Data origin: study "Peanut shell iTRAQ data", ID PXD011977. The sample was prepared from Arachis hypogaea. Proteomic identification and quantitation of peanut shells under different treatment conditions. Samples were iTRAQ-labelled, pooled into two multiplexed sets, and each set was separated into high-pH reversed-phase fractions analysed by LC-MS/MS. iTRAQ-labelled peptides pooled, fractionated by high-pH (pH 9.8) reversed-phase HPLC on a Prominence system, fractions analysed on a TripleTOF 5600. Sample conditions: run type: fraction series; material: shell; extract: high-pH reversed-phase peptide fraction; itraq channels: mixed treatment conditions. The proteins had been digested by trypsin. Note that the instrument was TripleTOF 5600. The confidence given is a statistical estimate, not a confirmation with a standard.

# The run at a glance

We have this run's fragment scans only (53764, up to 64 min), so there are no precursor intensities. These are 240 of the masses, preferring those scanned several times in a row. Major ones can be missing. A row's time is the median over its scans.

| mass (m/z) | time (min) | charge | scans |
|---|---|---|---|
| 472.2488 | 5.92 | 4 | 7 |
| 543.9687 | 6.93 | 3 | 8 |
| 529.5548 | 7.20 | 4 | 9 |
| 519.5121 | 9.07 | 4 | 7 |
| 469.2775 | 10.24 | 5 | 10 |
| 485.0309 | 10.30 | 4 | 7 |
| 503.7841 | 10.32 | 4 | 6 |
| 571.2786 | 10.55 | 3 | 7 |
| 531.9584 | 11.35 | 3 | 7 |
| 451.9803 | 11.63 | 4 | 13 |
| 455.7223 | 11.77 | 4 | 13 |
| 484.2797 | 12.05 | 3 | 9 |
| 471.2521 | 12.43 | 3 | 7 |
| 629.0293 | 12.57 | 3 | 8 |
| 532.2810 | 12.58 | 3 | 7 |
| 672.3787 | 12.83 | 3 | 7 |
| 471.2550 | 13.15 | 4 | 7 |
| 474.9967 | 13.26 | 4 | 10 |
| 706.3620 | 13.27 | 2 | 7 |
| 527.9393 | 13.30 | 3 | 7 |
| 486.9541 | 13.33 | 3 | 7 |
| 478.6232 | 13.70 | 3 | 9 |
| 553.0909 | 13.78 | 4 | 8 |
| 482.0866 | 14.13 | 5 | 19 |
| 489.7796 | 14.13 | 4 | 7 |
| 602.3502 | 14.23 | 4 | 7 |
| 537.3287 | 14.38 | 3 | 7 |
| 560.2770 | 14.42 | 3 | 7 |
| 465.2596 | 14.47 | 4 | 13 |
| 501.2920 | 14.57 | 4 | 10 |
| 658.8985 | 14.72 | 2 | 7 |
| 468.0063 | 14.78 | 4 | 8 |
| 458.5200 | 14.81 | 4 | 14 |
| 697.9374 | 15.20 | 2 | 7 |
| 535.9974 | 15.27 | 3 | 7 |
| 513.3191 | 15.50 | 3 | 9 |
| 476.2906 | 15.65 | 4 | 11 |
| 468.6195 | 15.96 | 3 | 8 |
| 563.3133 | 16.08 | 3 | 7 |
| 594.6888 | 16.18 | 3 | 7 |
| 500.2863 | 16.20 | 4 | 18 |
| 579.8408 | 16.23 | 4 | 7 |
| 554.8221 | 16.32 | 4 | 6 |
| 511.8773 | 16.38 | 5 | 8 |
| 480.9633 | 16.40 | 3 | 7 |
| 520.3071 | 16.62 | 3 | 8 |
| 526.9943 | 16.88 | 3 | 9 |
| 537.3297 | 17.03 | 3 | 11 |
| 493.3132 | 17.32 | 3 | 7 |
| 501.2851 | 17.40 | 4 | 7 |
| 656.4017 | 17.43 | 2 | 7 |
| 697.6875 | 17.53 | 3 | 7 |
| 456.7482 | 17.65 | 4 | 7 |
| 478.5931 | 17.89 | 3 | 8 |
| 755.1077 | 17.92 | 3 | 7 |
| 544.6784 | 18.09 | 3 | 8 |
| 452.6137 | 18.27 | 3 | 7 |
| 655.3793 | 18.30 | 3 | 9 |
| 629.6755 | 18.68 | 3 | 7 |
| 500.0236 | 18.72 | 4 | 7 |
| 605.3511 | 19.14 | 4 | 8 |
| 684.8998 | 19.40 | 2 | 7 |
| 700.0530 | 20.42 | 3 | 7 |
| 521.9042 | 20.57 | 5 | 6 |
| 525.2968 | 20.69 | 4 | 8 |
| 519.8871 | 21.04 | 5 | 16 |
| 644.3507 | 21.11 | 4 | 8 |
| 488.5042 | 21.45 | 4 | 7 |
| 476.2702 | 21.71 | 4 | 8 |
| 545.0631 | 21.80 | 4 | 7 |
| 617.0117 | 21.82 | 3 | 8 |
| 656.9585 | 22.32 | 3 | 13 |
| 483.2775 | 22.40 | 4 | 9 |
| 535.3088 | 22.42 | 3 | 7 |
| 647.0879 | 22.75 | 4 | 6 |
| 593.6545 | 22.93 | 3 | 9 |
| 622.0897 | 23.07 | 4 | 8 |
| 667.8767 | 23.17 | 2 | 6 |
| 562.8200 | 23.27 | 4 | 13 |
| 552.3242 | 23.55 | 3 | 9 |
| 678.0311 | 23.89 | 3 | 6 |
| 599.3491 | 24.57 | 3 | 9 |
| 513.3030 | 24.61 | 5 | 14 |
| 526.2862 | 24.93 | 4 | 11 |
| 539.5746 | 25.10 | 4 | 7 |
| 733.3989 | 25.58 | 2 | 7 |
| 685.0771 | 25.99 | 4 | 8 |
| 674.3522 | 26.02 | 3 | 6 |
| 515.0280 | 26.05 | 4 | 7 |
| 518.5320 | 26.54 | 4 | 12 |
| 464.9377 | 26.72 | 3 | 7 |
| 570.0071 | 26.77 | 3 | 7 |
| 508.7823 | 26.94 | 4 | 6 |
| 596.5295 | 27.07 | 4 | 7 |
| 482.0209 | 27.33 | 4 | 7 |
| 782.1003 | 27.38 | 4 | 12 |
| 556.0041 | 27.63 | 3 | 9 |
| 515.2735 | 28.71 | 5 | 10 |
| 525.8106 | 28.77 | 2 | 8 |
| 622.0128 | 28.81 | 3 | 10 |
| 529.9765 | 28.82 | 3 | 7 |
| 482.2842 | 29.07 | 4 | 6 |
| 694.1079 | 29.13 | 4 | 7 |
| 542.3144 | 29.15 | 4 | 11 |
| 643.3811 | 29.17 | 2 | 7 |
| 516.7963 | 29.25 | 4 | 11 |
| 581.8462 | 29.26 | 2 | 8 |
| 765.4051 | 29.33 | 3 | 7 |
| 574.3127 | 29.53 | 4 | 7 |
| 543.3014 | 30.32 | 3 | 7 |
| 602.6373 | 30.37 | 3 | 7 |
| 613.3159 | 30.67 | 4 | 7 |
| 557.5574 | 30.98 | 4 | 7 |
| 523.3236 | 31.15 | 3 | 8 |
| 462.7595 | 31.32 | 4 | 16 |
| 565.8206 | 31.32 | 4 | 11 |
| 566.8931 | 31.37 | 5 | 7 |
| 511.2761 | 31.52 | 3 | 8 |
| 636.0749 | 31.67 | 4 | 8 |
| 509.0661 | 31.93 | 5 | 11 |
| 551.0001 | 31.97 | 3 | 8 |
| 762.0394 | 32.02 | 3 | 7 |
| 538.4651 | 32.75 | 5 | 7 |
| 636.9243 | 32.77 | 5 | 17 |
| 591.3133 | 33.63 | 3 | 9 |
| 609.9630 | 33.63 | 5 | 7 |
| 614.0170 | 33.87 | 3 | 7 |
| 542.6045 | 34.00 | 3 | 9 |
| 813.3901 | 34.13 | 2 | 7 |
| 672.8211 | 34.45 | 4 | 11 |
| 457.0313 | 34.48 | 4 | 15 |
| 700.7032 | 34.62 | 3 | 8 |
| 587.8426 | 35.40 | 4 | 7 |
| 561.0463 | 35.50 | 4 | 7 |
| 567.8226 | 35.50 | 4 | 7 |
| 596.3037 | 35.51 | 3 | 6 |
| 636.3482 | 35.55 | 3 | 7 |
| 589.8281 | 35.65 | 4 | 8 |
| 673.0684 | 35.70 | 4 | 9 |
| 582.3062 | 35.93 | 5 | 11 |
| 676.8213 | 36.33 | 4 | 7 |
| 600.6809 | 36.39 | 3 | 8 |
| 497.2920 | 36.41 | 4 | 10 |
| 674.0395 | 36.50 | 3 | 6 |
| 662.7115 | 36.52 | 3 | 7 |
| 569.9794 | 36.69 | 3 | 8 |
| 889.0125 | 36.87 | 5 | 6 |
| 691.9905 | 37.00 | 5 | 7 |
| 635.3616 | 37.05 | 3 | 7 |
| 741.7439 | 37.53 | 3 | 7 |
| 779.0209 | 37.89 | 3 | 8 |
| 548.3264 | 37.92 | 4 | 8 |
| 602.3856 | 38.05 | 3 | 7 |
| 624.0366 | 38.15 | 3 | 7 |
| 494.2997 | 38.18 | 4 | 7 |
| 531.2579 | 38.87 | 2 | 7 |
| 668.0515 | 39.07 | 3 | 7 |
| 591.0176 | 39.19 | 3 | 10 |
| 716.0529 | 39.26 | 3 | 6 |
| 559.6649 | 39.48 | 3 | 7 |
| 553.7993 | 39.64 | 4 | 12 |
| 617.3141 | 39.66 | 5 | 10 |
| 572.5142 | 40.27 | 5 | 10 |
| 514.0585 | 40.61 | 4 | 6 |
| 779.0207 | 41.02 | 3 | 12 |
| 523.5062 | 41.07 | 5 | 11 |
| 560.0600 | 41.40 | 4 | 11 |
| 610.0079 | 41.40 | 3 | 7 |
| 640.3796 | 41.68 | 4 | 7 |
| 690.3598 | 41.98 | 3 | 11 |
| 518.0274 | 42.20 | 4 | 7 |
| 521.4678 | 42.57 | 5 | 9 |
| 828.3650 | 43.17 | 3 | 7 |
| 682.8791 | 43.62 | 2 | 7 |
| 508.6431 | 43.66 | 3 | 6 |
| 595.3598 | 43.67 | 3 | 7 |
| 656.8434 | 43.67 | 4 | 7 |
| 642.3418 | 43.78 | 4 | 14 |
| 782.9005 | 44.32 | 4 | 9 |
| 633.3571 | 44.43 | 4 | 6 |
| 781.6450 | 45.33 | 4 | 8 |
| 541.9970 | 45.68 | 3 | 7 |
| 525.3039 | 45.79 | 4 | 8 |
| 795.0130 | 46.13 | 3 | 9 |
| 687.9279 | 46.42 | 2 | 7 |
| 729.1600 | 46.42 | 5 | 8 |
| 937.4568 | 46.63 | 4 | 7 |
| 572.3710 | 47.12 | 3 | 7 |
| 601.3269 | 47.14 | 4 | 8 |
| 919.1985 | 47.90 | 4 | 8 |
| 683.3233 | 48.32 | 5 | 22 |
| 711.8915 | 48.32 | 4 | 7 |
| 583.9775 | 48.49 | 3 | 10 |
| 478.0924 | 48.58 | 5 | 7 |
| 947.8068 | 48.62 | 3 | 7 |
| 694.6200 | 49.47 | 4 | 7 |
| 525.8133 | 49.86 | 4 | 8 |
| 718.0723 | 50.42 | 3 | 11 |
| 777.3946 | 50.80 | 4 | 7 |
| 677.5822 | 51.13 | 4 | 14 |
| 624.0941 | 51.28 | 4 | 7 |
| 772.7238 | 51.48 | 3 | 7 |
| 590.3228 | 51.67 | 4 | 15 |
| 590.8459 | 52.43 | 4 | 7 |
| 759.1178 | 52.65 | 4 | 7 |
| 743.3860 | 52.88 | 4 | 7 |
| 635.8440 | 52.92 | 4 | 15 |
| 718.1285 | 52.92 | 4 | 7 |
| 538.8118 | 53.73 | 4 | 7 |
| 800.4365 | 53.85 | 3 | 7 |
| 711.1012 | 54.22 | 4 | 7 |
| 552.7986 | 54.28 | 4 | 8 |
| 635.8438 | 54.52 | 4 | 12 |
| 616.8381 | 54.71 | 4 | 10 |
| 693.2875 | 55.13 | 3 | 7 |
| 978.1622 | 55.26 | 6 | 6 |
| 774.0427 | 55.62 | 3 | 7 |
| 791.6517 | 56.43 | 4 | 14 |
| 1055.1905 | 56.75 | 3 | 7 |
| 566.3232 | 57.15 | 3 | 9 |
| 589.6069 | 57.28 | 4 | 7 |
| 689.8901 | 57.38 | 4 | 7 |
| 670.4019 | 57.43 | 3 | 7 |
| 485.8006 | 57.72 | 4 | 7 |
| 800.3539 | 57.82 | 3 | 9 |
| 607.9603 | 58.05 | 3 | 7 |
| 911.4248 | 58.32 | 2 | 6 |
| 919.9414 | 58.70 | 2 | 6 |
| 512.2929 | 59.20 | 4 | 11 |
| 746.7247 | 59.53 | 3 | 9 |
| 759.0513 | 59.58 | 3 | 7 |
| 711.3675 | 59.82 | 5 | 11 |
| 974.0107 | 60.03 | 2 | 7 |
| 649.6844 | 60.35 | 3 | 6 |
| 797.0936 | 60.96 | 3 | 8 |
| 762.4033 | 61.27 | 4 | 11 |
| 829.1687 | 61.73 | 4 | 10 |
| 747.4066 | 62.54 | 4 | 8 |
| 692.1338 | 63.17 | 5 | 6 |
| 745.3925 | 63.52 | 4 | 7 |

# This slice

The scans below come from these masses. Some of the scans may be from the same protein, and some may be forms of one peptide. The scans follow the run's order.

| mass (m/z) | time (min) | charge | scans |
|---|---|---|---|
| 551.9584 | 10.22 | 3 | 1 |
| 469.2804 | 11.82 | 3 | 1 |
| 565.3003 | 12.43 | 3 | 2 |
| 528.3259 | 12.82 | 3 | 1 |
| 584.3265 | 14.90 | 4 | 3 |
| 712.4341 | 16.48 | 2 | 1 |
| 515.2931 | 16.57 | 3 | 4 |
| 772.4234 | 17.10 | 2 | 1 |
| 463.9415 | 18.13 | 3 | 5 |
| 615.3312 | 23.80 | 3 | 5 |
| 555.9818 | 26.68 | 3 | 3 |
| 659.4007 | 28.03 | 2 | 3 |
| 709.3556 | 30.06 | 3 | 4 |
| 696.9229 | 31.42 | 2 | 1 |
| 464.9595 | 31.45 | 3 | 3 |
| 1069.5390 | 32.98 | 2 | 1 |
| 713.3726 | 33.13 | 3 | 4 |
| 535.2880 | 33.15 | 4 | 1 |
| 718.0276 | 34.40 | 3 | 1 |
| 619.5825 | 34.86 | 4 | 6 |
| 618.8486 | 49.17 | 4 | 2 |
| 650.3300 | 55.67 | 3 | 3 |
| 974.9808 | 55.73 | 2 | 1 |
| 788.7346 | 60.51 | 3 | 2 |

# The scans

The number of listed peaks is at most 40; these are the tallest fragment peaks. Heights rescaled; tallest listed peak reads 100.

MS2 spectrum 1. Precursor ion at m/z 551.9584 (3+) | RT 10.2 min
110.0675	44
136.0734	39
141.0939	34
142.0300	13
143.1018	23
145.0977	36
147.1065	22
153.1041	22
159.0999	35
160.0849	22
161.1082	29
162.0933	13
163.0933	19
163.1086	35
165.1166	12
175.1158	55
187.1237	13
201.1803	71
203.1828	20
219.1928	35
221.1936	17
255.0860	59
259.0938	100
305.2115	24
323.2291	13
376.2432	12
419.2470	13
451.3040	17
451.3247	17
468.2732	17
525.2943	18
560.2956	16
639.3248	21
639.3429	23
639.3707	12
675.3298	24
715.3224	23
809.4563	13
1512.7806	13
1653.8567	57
Peptide call: [iTRAQ8plex]-YGNLGLGDRNDR
Conf.: 99%
Explained peaks: immonium Y (136.0734); y1 (175.1158); cleaved tag (305.2115); b1 (468.2732); b2 (525.2943); y4 (560.2956); b3 (639.3429); y5 (675.3298); y6-NH3 (715.3224); b5 (809.4563); parent (1653.8567)

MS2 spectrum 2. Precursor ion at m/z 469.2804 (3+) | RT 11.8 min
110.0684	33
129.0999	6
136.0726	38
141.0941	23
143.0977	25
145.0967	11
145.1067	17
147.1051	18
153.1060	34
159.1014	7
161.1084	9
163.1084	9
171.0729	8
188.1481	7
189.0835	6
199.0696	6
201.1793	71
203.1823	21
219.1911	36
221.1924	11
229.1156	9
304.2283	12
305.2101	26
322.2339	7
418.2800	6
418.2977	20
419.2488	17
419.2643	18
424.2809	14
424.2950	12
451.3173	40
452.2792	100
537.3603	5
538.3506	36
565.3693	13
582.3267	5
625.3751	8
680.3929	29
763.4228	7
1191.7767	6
Peptide call: [iTRAQ8plex]-FIDTSSK[iTRAQ8plex]
Conf.: 99%
Explained peaks: cleaved tag (305.2101); a1 (424.2809); y1 (451.3173); b1 (452.2792); a2 (537.3603); y2 (538.3506); b2 (565.3693); y3 (625.3751); b3 (680.3929); b4-H2O (763.4228)

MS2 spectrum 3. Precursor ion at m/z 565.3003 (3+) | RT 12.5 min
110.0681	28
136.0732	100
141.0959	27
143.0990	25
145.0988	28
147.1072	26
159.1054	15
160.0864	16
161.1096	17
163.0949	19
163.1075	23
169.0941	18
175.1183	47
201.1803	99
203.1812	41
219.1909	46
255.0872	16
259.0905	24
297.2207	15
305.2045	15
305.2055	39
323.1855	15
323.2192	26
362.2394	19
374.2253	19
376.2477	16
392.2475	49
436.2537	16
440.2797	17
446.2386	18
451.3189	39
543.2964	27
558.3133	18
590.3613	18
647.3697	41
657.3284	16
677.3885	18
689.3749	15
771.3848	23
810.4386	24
Peptide call: [iTRAQ8plex]-SPSAYLNNPAAER
Conf.: 99%
Explained peaks: immonium Y (136.0732); y1 (175.1183); b1 (392.2475); y4 (446.2386); y5 (543.2964); b3-H2O (558.3133); b4 (647.3697); y6 (657.3284); y7 (771.3848); b5 (810.4386)

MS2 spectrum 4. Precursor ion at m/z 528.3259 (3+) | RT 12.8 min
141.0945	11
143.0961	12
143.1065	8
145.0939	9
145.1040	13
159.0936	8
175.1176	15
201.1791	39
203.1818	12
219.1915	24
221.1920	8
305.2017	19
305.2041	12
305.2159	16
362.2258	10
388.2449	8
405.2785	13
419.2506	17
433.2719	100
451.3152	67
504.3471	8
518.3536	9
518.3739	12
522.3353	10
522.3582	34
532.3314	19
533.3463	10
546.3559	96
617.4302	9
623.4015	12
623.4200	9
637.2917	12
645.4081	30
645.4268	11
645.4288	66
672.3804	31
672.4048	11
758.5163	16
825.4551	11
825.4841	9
Peptide call: [iTRAQ8plex]-QLVLSDTAK[iTRAQ8plex]
Conf.: 99%
Explained peaks: a1 (405.2785); b1 (433.2719); y1 (451.3152); y2-H2O (504.3471); a2 (518.3536); y2 (522.3582); b2 (546.3559); a3 (617.4302); y3 (623.4015); b3 (645.4268); b4 (758.5163); y5 (825.4551)

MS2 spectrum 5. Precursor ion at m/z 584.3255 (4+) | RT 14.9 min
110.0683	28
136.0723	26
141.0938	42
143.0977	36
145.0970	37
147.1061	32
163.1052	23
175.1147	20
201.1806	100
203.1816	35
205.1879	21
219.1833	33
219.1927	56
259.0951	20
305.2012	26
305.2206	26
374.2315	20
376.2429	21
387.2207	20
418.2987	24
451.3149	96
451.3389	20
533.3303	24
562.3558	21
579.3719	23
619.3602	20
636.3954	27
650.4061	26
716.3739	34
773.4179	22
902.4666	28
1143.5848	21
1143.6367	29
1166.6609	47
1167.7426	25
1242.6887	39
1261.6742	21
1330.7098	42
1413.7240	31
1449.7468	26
Peptide call: [iTRAQ8plex]-AHLM[Oxidation]EIQVNGGTIAQK[iTRAQ8plex]
Conf.: 50%
Competing matches: [iTRAQ8plex]-AHIM[Oxidation]EIQVNGGTIAQK[iTRAQ8plex] (50%)
Explained peaks (best match): immonium H (110.0683); b1 (376.2429); b4(2+) (387.2207); y1 (451.3149); y2-NH3 (562.3558); y2 (579.3719); y3 (650.4061); b4 (773.4179); b5 (902.4666); b7 (1143.5848); b8 (1242.6887); b10 (1413.7240)

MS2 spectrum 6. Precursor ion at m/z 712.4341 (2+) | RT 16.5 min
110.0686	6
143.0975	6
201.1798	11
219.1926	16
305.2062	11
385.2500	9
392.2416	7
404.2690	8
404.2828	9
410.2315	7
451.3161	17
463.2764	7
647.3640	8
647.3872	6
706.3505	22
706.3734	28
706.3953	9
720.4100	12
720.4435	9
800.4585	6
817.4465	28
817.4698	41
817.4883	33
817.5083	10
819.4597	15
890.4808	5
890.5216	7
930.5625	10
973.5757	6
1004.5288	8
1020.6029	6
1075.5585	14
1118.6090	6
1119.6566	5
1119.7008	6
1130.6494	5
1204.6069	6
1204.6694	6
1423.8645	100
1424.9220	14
Peptide call: [iTRAQ8plex]-VQDLVNK[iTRAQ8plex]
Conf.: 80%
Explained peaks: b1 (404.2828); y1 (451.3161); b3 (647.3640); b6 (973.5757); y6 (1020.6029)
Likely also present: [iTRAQ8plex]-SAQDIANAELPPTHPIR, charge 3, m/z 712.05; its peaks: b4 (706.3734); y7 (817.4698); b5 (819.4597); b7 (1004.5288)

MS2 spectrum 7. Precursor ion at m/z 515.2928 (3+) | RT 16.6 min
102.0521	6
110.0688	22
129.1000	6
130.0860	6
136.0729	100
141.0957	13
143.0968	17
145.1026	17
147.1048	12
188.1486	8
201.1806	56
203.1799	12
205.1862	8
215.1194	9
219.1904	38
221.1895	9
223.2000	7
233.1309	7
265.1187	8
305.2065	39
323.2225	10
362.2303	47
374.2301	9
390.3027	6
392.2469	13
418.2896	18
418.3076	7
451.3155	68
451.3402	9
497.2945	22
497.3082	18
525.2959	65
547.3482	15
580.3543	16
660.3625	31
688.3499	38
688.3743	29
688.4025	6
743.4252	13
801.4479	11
Peptide call: [iTRAQ8plex]-GYYIYEK[iTRAQ8plex]
Conf.: 99%
Explained peaks: immonium Y (136.0729); b1 (362.2303); y1 (451.3155); a2 (497.3082); b2 (525.2959); y2 (580.3543); a3 (660.3625); b3 (688.3499); y3 (743.4252); b4 (801.4479)

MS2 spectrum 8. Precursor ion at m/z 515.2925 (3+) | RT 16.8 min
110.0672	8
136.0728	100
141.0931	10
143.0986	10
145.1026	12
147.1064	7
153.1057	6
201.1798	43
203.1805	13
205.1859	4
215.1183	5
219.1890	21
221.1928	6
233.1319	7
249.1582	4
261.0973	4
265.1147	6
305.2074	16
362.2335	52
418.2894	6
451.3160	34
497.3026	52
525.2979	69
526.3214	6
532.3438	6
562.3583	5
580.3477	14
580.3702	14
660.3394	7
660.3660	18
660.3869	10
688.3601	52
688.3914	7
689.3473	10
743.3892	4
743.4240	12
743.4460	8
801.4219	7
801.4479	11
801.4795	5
Same precursor as scan 7 and at about the same time. The peaks in common include that scan's b1, b2, b3, b4, y1 and y3.
Peptide call: [iTRAQ8plex]-GYYIYEK[iTRAQ8plex]
Conf.: 99%
Explained peaks: b1 (362.2335); y1 (451.3160); a2 (497.3026); b2 (525.2979); a3 (660.3660); b3 (688.3601); y3 (743.4240); b4 (801.4479)

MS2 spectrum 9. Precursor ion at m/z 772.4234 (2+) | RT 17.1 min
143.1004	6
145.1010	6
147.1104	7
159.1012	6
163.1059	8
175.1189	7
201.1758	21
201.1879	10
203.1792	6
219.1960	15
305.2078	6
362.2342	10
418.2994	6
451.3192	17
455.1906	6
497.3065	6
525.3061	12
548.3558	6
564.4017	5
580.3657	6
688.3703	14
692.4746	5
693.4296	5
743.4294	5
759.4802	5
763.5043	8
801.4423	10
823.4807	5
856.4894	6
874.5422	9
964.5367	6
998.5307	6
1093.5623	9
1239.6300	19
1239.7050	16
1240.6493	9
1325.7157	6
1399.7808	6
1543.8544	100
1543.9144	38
The same neutral mass as scan 8, in a different charge state and at about the same time. The peaks in common include that scan's b1, b2, b3, b4, y1 and y3.
Peptide call: [iTRAQ8plex]-GYYIYEK[iTRAQ8plex]
Conf.: 99%
Explained peaks: b1 (362.2342); y1 (451.3192); a2 (497.3065); b2 (525.3061); y2 (580.3657); b3 (688.3703); y3 (743.4294); b4 (801.4423); b6 (1093.5623)

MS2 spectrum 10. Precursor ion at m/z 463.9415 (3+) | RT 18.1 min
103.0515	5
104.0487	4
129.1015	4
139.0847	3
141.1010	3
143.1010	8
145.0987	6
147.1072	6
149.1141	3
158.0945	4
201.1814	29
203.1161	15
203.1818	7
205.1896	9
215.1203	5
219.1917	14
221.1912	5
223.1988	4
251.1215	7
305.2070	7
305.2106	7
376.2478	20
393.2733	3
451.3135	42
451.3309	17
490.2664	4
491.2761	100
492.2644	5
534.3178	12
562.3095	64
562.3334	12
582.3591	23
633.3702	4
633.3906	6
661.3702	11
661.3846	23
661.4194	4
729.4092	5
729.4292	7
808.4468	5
Peptide call: [iTRAQ8plex]-ADAVFMK[iTRAQ8plex]
Conf.: 99%
Explained peaks: cleaved tag (305.2106); b1 (376.2478); y1 (451.3135); b2 (491.2761); a3 (534.3178); b3 (562.3095); y2 (582.3591); b4 (661.3846); y3 (729.4292); b5 (808.4468)

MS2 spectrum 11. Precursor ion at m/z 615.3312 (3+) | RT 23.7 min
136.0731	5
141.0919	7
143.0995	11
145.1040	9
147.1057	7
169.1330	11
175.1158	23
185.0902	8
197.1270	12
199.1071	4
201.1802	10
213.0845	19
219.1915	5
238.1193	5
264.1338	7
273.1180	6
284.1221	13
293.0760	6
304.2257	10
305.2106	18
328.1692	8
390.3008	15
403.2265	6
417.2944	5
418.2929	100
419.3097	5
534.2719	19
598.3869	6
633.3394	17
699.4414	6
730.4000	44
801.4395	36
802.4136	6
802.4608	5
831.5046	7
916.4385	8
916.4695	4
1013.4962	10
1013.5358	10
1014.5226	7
Peptide call: [iTRAQ8plex]-LPTTNPDAPVMLDR
Conf.: 99%
Explained peaks: int PV-CO (169.1330); y1 (175.1158); int PV (197.1270); int PT (199.1071); y2-NH3 (273.1180); int PDA (284.1221); cleaved tag (305.2106); int PVM (328.1692); a1 (390.3008); y3 (403.2265); b1 (418.2929); y4 (534.2719); b3-H2O (598.3869); y5 (633.3394); b4-H2O (699.4414); y6 (730.4000); y7 (801.4395); y8 (916.4695); y9 (1013.4962)

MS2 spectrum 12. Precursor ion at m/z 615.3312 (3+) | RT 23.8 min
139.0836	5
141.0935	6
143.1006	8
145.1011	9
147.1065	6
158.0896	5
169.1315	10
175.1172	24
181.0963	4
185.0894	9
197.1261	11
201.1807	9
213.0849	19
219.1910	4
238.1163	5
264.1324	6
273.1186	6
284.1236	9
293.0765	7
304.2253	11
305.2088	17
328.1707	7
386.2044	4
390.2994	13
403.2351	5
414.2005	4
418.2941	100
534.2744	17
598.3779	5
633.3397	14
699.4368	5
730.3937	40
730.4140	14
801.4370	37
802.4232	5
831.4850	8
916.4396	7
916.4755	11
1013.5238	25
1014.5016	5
Same precursor as scan 11 and at about the same time. Recurring here: scan 11's b1, y1, y3, y4, y5, y6 and y7.
Peptide call: [iTRAQ8plex]-LPTTNPDAPVMLDR
Conf.: 99%
Explained peaks: y1-NH3 (158.0896); y1 (175.1172); y2-NH3 (273.1186); int PDA (284.1236); int PVM (328.1707); y3-NH3 (386.2044); a1 (390.2994); y3 (403.2351); int PTTN (414.2005); b1 (418.2941); y4 (534.2744); b3-H2O (598.3779); y5 (633.3397); b4-H2O (699.4368); y6 (730.3937); y7 (801.4370); b5 (831.4850); y8 (916.4396); y9 (1013.5238)

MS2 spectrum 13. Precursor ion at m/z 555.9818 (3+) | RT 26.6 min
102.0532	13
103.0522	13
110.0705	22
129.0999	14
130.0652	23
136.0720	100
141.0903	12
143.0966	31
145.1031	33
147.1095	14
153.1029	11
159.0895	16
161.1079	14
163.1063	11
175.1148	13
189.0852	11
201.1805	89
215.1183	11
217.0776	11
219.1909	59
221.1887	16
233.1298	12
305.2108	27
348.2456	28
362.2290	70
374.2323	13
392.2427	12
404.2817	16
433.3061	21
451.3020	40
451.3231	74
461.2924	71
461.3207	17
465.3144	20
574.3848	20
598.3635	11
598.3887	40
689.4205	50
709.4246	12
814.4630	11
Peptide call: [iTRAQ8plex]-GVLDYSEFK[iTRAQ8plex]
Conf.: 99%
Explained peaks: cleaved tag (305.2108); b1 (362.2290); a2 (433.3061); y1 (451.3231); b3 (574.3848); y2 (598.3887); b4 (689.4205); y3-H2O (709.4246); y4 (814.4630)

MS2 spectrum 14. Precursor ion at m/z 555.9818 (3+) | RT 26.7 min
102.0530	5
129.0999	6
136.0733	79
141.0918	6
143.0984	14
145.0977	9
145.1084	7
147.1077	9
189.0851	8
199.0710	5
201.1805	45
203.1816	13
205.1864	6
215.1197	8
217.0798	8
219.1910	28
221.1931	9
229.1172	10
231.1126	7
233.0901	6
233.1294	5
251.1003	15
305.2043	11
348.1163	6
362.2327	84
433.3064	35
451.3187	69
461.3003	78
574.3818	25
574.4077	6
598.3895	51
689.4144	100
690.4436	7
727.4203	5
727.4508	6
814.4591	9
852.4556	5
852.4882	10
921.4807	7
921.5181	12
The same precursor as scan 13 and at about the same time. Recurring here: scan 13's b1, b3, b4, y1, y2 and y4.
Peptide call: [iTRAQ8plex]-GVLDYSEFK[iTRAQ8plex]
Conf.: 99%
Explained peaks: immonium Y (136.0733); int SE-CO (189.0851); int SE-H2O (199.0710); int SE (217.0798); int LD (229.1172); int YS-H2O (233.0901); int YS (251.1003); b1 (362.2327); a2 (433.3064); y1 (451.3187); b2 (461.3003); b3 (574.3818); y2 (598.3895); b4 (689.4144); y3 (727.4203); y4 (814.4591); b5 (852.4882); b6-H2O (921.4807)

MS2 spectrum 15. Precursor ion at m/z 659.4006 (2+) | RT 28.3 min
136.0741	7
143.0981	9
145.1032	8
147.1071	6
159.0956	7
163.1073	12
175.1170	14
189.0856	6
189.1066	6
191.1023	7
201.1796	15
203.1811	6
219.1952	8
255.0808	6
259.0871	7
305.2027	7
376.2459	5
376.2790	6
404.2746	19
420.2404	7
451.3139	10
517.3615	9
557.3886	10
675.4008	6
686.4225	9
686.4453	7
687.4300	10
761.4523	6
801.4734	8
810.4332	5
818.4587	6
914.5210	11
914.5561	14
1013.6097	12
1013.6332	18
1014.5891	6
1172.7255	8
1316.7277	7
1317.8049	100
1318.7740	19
Peptide call: [iTRAQ8plex]-VLDEGIVIR
Conf.: 98%
Explained peaks: y1 (175.1170); a1 (376.2790); b1 (404.2746); b2 (517.3615); y6 (686.4225); b5 (818.4587); y8 (914.5210)

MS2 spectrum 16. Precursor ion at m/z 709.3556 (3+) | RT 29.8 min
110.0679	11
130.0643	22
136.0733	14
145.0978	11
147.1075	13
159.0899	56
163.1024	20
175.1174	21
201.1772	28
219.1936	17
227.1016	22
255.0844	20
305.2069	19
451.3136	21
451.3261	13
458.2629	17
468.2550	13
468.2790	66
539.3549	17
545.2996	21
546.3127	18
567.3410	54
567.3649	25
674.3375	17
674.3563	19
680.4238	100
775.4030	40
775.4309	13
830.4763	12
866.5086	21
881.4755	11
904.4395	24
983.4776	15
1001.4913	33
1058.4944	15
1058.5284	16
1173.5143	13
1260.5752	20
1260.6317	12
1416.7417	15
Peptide call: [iTRAQ8plex]-YVLWSN[Deamidated]GPETESPSVR
Conf.: 90%
Competing matches: [iTRAQ8plex]-YVLWSNGPETESPSVR picked at isotope +1 (5%)
Explained peaks (best match): immonium Y (136.0733); immonium W (159.0899); y1 (175.1174); int PE (227.1016); b1 (468.2790); a2 (539.3549); y5 (545.2996); b2 (567.3410); y6 (674.3375); b3 (680.4238); y7 (775.4030); b4 (866.5086); y8 (904.4395); y9-H2O (983.4776); y9 (1001.4913); y10 (1058.4944); y12 (1260.5752)

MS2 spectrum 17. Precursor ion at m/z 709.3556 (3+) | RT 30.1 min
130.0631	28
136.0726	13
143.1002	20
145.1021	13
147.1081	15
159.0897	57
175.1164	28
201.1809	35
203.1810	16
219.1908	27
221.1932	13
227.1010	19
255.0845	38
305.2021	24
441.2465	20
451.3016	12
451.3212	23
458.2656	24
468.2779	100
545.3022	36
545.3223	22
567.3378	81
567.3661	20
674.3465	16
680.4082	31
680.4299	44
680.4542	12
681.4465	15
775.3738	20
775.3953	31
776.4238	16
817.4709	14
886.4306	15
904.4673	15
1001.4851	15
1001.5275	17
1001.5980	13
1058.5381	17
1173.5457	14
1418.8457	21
Same precursor as scan 16 and at about the same time. The peaks in common include scan 16's b1, b2, b3, y1, y5, y6, y7 and y9.
Peptide call: [iTRAQ8plex]-YVLWSN[Deamidated]GPETESPSVR
Conf.: 90%
Explained peaks: immonium W (159.0897); y1 (175.1164); int PE (227.1010); y4-NH3 (441.2465); y4 (458.2656); b1 (468.2779); y5 (545.3022); b2 (567.3378); y6 (674.3465); b3 (680.4299); y7 (775.3953); y8-H2O (886.4306); y9 (1001.4851); y11 (1173.5457)

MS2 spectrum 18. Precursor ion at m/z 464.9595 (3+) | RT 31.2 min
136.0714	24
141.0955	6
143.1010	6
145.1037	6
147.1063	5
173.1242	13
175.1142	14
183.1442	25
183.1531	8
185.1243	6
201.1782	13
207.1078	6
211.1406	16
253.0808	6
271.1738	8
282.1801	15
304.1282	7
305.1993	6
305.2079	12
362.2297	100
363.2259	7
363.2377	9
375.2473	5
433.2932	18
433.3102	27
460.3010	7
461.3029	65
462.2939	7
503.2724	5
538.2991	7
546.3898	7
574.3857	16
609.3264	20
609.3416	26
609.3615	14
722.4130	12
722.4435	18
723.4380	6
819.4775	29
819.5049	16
Peptide call: [iTRAQ8plex]-GVIPLAYSIR
Conf.: 99%
Explained peaks: y2-NH3 (271.1738); int PLA (282.1801); b1 (362.2297); a2 (433.3102); b2 (461.3029); y4 (538.2991); a3 (546.3898); b3 (574.3857); y5 (609.3416); y6 (722.4130); y7 (819.4775)

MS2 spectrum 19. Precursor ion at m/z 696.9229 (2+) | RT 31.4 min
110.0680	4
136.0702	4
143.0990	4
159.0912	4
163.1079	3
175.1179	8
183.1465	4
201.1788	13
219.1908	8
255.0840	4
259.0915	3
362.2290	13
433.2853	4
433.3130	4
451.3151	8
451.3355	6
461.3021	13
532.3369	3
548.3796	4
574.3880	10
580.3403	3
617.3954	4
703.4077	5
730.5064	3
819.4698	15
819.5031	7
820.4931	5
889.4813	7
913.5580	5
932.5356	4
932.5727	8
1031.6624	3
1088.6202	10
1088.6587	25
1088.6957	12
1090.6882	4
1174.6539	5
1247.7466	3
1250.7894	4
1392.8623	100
The same neutral mass as scan 18, in a different charge state and at about the same time. Shared peaks include scan 18's b1, b2, b3 and y7.
Peptide call: [iTRAQ8plex]-GVIPLAYSIR
Conf.: 90%
Explained peaks: y1 (175.1179); b1 (362.2290); a2 (433.3130); b2 (461.3021); b3 (574.3880); y7 (819.4698); y8 (932.5727)

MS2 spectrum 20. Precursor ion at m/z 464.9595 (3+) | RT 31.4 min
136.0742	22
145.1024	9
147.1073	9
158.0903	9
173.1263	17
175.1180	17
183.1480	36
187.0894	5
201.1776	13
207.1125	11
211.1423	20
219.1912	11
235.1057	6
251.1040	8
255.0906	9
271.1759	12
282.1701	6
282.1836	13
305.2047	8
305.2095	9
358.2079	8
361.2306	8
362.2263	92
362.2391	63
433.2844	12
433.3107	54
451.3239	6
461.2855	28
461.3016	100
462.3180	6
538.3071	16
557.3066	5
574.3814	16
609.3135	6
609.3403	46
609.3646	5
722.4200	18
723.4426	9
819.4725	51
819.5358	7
The same precursor as scan 18 and at about the same time. Recurring here: that scan's b1, b2, b3, y4, y5, y6 and y7.
Peptide call: [iTRAQ8plex]-GVIPLAYSIR
Conf.: 99%
Explained peaks: immonium Y (136.0742); y1-NH3 (158.0903); y1 (175.1180); int IP-CO (183.1480); int AY-CO (207.1125); int IP (211.1423); int AY (235.1057); int YS (251.1040); y2-NH3 (271.1759); int PLA (282.1836); y3-NH3 (358.2079); b1 (362.2391); a2 (433.3107); b2 (461.3016); y4 (538.3071); b3 (574.3814); y5 (609.3403); y6 (722.4200); y7 (819.4725)

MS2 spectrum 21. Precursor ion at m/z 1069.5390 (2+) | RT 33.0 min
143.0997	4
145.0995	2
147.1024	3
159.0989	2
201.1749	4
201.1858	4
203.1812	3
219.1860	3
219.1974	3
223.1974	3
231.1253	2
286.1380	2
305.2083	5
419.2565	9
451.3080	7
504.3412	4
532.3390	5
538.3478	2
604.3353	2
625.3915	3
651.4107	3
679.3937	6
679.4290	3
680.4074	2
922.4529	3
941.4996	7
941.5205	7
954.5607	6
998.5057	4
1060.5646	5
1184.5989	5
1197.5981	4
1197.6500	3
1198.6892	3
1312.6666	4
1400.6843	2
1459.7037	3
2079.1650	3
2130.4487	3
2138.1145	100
Peptide call: [iTRAQ8plex]-NLFFDGADSELSSK[iTRAQ8plex]
Conf.: 99%
Explained peaks: b1 (419.2565); a2 (504.3412); b2 (532.3390); y2 (538.3478); y3 (625.3915); a3 (651.4107); b5 (941.4996); b6 (998.5057); parent-H2O(2+) (1060.5646); b8 (1184.5989); y9 (1197.6500); y10 (1312.6666); b10 (1400.6843); y11 (1459.7037); parent (2138.1145)

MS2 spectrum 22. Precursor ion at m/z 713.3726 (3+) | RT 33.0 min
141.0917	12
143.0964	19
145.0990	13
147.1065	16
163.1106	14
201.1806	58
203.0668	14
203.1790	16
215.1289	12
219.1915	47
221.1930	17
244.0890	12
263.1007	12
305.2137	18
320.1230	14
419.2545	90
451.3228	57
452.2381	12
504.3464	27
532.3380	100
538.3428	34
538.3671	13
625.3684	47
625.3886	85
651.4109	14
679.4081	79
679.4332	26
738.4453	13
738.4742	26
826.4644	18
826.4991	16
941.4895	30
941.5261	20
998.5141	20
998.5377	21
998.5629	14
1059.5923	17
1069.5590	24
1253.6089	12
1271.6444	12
Same neutral mass as scan 21, at another charge and at about the same time. Shared peaks include scan 21's b1, b2, b5, b6, y2 and y3.
Peptide call: [iTRAQ8plex]-NLFFDGADSELSSK[iTRAQ8plex]
Conf.: 99%
Explained peaks: int DS (203.0668); int FD (263.1007); cleaved tag (305.2137); int FDG (320.1230); b1 (419.2545); y1 (451.3228); a2 (504.3464); b2 (532.3380); y2 (538.3428); y3 (625.3886); a3 (651.4109); b3 (679.4081); y4 (738.4742); b4 (826.4644); b5 (941.4895); b6 (998.5141); b7 (1069.5590); b9-H2O (1253.6089); b9 (1271.6444)

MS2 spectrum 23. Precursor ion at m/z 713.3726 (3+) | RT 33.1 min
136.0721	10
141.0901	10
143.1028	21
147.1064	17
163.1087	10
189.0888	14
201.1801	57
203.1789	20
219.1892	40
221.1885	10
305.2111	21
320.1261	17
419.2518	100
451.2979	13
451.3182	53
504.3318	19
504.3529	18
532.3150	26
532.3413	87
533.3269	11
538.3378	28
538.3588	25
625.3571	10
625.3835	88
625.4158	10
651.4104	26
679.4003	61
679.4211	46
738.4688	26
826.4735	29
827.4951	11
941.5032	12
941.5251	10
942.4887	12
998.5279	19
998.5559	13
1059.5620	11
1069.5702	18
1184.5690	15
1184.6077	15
Same precursor as scan 22 and at about the same time. Shared peaks include scan 22's b3, b4, b5, b6, b7, y1, y3 and y4.
Peptide call: [iTRAQ8plex]-NLFFDGADSELSSK[iTRAQ8plex]
Conf.: 99%
Explained peaks: cleaved tag (305.2111); int FDG (320.1261); b1 (419.2518); y1 (451.3182); a2 (504.3529); b2 (532.3413); y2 (538.3588); y3 (625.3835); a3 (651.4104); b3 (679.4003); y4 (738.4688); b4 (826.4735); b5 (941.5032); b6 (998.5279); b7 (1069.5702); b8 (1184.6077)

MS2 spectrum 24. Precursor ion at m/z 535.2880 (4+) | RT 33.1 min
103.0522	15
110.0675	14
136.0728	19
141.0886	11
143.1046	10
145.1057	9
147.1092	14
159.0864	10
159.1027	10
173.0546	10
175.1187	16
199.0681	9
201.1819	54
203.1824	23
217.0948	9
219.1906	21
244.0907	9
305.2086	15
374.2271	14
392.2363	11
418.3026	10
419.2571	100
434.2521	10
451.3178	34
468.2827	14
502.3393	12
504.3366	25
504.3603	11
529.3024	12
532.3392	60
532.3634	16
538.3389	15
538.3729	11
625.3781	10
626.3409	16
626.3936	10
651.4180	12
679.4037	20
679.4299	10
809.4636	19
The same neutral mass as scan 22, at another charge and at about the same time. Shared peaks include scan 22's b1, b2, b3, y1 and y3.
Peptide call: [iTRAQ8plex]-NLFFDGADSELSSK[iTRAQ8plex]
Conf.: 90%
Explained peaks: int DGA (244.0907); b1 (419.2571); y5(2+) (434.2521); y1 (451.3178); a2 (504.3366); b2 (532.3392); y3 (625.3781); a3 (651.4180); b3 (679.4037)

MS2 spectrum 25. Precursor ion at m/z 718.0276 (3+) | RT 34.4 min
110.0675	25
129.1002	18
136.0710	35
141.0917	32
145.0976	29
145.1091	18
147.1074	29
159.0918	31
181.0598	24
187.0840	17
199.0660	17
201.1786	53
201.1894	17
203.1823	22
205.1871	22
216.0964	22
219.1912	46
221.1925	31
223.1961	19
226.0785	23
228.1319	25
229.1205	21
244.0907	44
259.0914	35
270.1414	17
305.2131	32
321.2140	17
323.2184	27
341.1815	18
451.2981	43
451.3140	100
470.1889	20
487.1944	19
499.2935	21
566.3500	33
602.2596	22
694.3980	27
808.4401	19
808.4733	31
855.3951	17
Peptide call: NEDGVSLSALNLMNQDK[iTRAQ8plex]
Conf.: 90%
Explained peaks: a2 (216.0964); b2-H2O (226.0785); b2 (244.0907); y1 (451.3140); y3 (694.3980); y4 (808.4401)

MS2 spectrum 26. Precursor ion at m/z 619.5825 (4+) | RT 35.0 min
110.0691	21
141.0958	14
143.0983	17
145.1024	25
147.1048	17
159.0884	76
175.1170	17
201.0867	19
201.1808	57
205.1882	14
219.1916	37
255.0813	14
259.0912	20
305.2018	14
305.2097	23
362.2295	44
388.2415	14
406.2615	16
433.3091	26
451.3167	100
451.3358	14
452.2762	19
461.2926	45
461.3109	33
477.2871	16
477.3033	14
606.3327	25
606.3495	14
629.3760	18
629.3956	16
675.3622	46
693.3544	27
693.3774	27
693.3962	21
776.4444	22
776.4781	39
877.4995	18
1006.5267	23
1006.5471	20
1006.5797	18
Peptide call: no peptide assigned

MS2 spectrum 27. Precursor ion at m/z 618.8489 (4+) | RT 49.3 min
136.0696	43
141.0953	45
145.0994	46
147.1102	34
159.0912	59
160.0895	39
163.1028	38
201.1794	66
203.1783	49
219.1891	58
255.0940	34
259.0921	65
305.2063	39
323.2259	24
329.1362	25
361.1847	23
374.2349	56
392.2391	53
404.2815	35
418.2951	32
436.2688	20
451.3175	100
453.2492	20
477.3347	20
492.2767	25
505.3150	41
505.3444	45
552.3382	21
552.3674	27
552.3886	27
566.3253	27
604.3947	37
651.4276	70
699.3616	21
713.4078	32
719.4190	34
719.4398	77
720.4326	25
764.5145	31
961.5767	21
Peptide call: [iTRAQ8plex]-SLVDVGGGVGAVMNM[Oxidation]IVTK[iTRAQ8plex] picked at isotope +1
Conf.: 40%
Competing matches: [iTRAQ8plex]-SLVDVGGGVGAVM[Oxidation]NMIVTK[iTRAQ8plex] picked at isotope +1 (40%); [iTRAQ8plex]-SLVDVGGGVGAVM[Oxidation]N[Deamidated]MIVTK[iTRAQ8plex] (5%)
Explained peaks (best match): b1 (392.2391); y1 (451.3175); a2 (477.3347); y2 (552.3674); b3 (604.3947); y3 (651.4276); b4 (719.4190); y4 (764.5145)

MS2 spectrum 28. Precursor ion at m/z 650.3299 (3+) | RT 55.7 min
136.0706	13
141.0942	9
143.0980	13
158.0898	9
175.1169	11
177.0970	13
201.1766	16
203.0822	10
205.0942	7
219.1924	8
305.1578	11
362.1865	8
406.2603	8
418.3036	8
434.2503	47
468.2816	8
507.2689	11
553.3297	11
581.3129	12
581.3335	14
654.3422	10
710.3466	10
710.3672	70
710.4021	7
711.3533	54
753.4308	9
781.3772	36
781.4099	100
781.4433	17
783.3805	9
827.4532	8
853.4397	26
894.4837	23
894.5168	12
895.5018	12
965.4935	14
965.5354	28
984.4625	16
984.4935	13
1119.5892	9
Peptide call: [iTRAQ8plex]-EFEALAMAAGFQGFR
Conf.: 99%
Explained peaks: y1-NH3 (158.0898); y1 (175.1169); y2-NH3 (305.1578); y3-NH3 (362.1865); a1 (406.2603); b1 (434.2503); y4 (507.2689); a2 (553.3297); b2 (581.3335); y5 (654.3422); b3 (710.3672); y6 (711.3533); b4 (781.4099); y8 (853.4397); b5 (894.4837); b6 (965.5354); y9 (984.4625)

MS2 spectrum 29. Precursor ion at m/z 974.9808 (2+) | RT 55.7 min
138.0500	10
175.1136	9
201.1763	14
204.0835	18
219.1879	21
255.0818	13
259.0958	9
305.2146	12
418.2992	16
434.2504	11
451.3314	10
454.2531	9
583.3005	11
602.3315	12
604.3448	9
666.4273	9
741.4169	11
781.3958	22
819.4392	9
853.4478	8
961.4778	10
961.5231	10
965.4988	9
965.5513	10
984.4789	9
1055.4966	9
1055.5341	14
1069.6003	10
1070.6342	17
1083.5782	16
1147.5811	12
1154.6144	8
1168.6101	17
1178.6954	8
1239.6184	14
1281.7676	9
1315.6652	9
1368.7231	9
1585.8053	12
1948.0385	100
Peptide call: [iTRAQ8plex]-EFEALAMAAGFQGFR
Conf.: 90%
Explained peaks: b1 (434.2504); b4 (781.3958); y10 (1055.4966); y12 (1239.6184)

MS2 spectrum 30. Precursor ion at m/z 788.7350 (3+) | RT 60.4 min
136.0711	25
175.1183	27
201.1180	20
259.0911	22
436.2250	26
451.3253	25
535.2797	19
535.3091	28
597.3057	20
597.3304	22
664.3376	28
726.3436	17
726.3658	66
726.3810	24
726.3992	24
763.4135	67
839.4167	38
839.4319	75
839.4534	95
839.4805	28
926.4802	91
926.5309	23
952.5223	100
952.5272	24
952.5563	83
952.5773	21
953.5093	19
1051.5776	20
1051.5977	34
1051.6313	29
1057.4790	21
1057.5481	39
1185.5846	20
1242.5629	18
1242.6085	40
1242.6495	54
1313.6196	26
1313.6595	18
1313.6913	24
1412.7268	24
Peptide call: [iTRAQ8plex]-YEELLVAGGAMYVEVFNR
Conf.: 99%
Explained peaks: y1 (175.1183); y3 (436.2250); y4 (535.3091); b2 (597.3304); y5 (664.3376); b3 (726.3658); y6 (763.4135); b4 (839.4534); y7 (926.4802); b5 (952.5272); b6 (1051.5977); y10 (1185.5846); y11 (1242.6085); y12 (1313.6196); y13 (1412.7268)

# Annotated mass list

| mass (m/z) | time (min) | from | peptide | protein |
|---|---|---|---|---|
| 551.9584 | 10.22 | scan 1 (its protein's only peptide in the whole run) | [iTRAQ8plex]-YGNLGLGDRNDR | RCC1-like domain-containing protein (A0A445DSS3) (rests on one peptide) |
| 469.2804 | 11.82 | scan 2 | [iTRAQ8plex]-FIDTSSK[iTRAQ8plex] | 60S ribosomal protein L3 (A0A444ZTC6) |
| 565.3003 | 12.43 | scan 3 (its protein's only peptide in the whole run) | [iTRAQ8plex]-SPSAYLNNPAAER | Neutral ceramidase (A0A445AN70) (rests on one peptide) |
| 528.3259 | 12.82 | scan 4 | [iTRAQ8plex]-QLVLSDTAK[iTRAQ8plex] | Uncharacterized protein (A0A445D2J9) |
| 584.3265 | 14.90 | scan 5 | [iTRAQ8plex]-AHLM[Oxidation]EIQVNGGTIAQK[iTRAQ8plex] (I or L uncertain) | 60S ribosomal protein L3 (A0A444ZTC6) |
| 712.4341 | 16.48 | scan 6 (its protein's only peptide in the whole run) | [iTRAQ8plex]-VQDLVNK[iTRAQ8plex] (uncertain) | ribose-phosphate diphosphokinase (A0A445EIR7), if the peptide is right (rests on one peptide) |
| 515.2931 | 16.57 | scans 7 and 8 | [iTRAQ8plex]-GYYIYEK[iTRAQ8plex] | Uncharacterized protein (A0A445D2J9) |
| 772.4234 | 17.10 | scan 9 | [iTRAQ8plex]-GYYIYEK[iTRAQ8plex] | Uncharacterized protein (A0A445D2J9) |
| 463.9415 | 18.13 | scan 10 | [iTRAQ8plex]-ADAVFMK[iTRAQ8plex] | caffeate O-methyltransferase (A0A445B683) |
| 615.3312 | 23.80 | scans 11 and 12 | [iTRAQ8plex]-LPTTNPDAPVMLDR | caffeate O-methyltransferase (A0A445B683) |
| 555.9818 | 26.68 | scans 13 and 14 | [iTRAQ8plex]-GVLDYSEFK[iTRAQ8plex] | Uncharacterized protein (A0A445D2J9) |
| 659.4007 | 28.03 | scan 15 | [iTRAQ8plex]-VLDEGIVIR | Uncharacterized protein (A0A445D2J9) |
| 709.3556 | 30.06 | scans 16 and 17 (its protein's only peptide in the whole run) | [iTRAQ8plex]-YVLWSN[Deamidated]GPETESPSVR | Allene oxide synthase (A0A445CBQ5) (rests on one peptide) |
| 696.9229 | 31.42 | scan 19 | [iTRAQ8plex]-GVIPLAYSIR | 30S ribosomal protein S6 alpha (A0A445DV31) |
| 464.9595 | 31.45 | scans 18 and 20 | [iTRAQ8plex]-GVIPLAYSIR | 30S ribosomal protein S6 alpha (A0A445DV31) |
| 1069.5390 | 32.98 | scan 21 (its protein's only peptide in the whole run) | [iTRAQ8plex]-NLFFDGADSELSSK[iTRAQ8plex] | CYTH domain-containing protein (A0A445AVR9) (rests on one peptide) |
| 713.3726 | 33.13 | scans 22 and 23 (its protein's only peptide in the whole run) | [iTRAQ8plex]-NLFFDGADSELSSK[iTRAQ8plex] | CYTH domain-containing protein (A0A445AVR9) (rests on one peptide) |
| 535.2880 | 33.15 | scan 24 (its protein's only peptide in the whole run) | [iTRAQ8plex]-NLFFDGADSELSSK[iTRAQ8plex] | CYTH domain-containing protein (A0A445AVR9) (rests on one peptide) |
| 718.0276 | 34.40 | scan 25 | NEDGVSLSALNLMNQDK[iTRAQ8plex] | caffeate O-methyltransferase (A0A445B683) |
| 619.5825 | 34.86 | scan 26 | unknown | - |
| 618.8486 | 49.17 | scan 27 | [iTRAQ8plex]-SLVDVGGGVGAVMNM[Oxidation]IVTK[iTRAQ8plex] picked at isotope +1 (modification uncertain) | caffeate O-methyltransferase (A0A445B683) |
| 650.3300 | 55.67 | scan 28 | [iTRAQ8plex]-EFEALAMAAGFQGFR | caffeate O-methyltransferase (A0A445B683) |
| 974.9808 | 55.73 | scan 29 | [iTRAQ8plex]-EFEALAMAAGFQGFR | caffeate O-methyltransferase (A0A445B683) |
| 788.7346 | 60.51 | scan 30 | [iTRAQ8plex]-YEELLVAGGAMYVEVFNR | 30S ribosomal protein S6 alpha (A0A445DV31) |

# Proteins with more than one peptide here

- Scans 2 and 5: 2 peptides of 60S ribosomal protein L3 (Ahy_A03g010502, A0A444ZTC6). These scans cover residues 179-194 and 362-368 of its 389 residues.
- Scans 4, 7, 8, 9, 13, 14 and 15: 4 peptides of Uncharacterized protein (Ahy_A05g023187, A0A445D2J9). These scans cover residues 279-287, 385-393, 587-593 and 645-653 of its 731 residues.
- Scans 10, 11, 12, 25, 27, 28 and 29: 5 peptides of caffeate O-methyltransferase (Ahy_A10g048910, A0A445B683). These scans cover residues 66-79, 118-134, 203-221, 259-265 and 334-348 of its 365 residues.
- Scans 18, 19, 20 and 30: 2 peptides of 30S ribosomal protein S6 alpha (Ahy_A03g013275, A0A445DV31). These scans cover residues 112-139 of its 193 residues.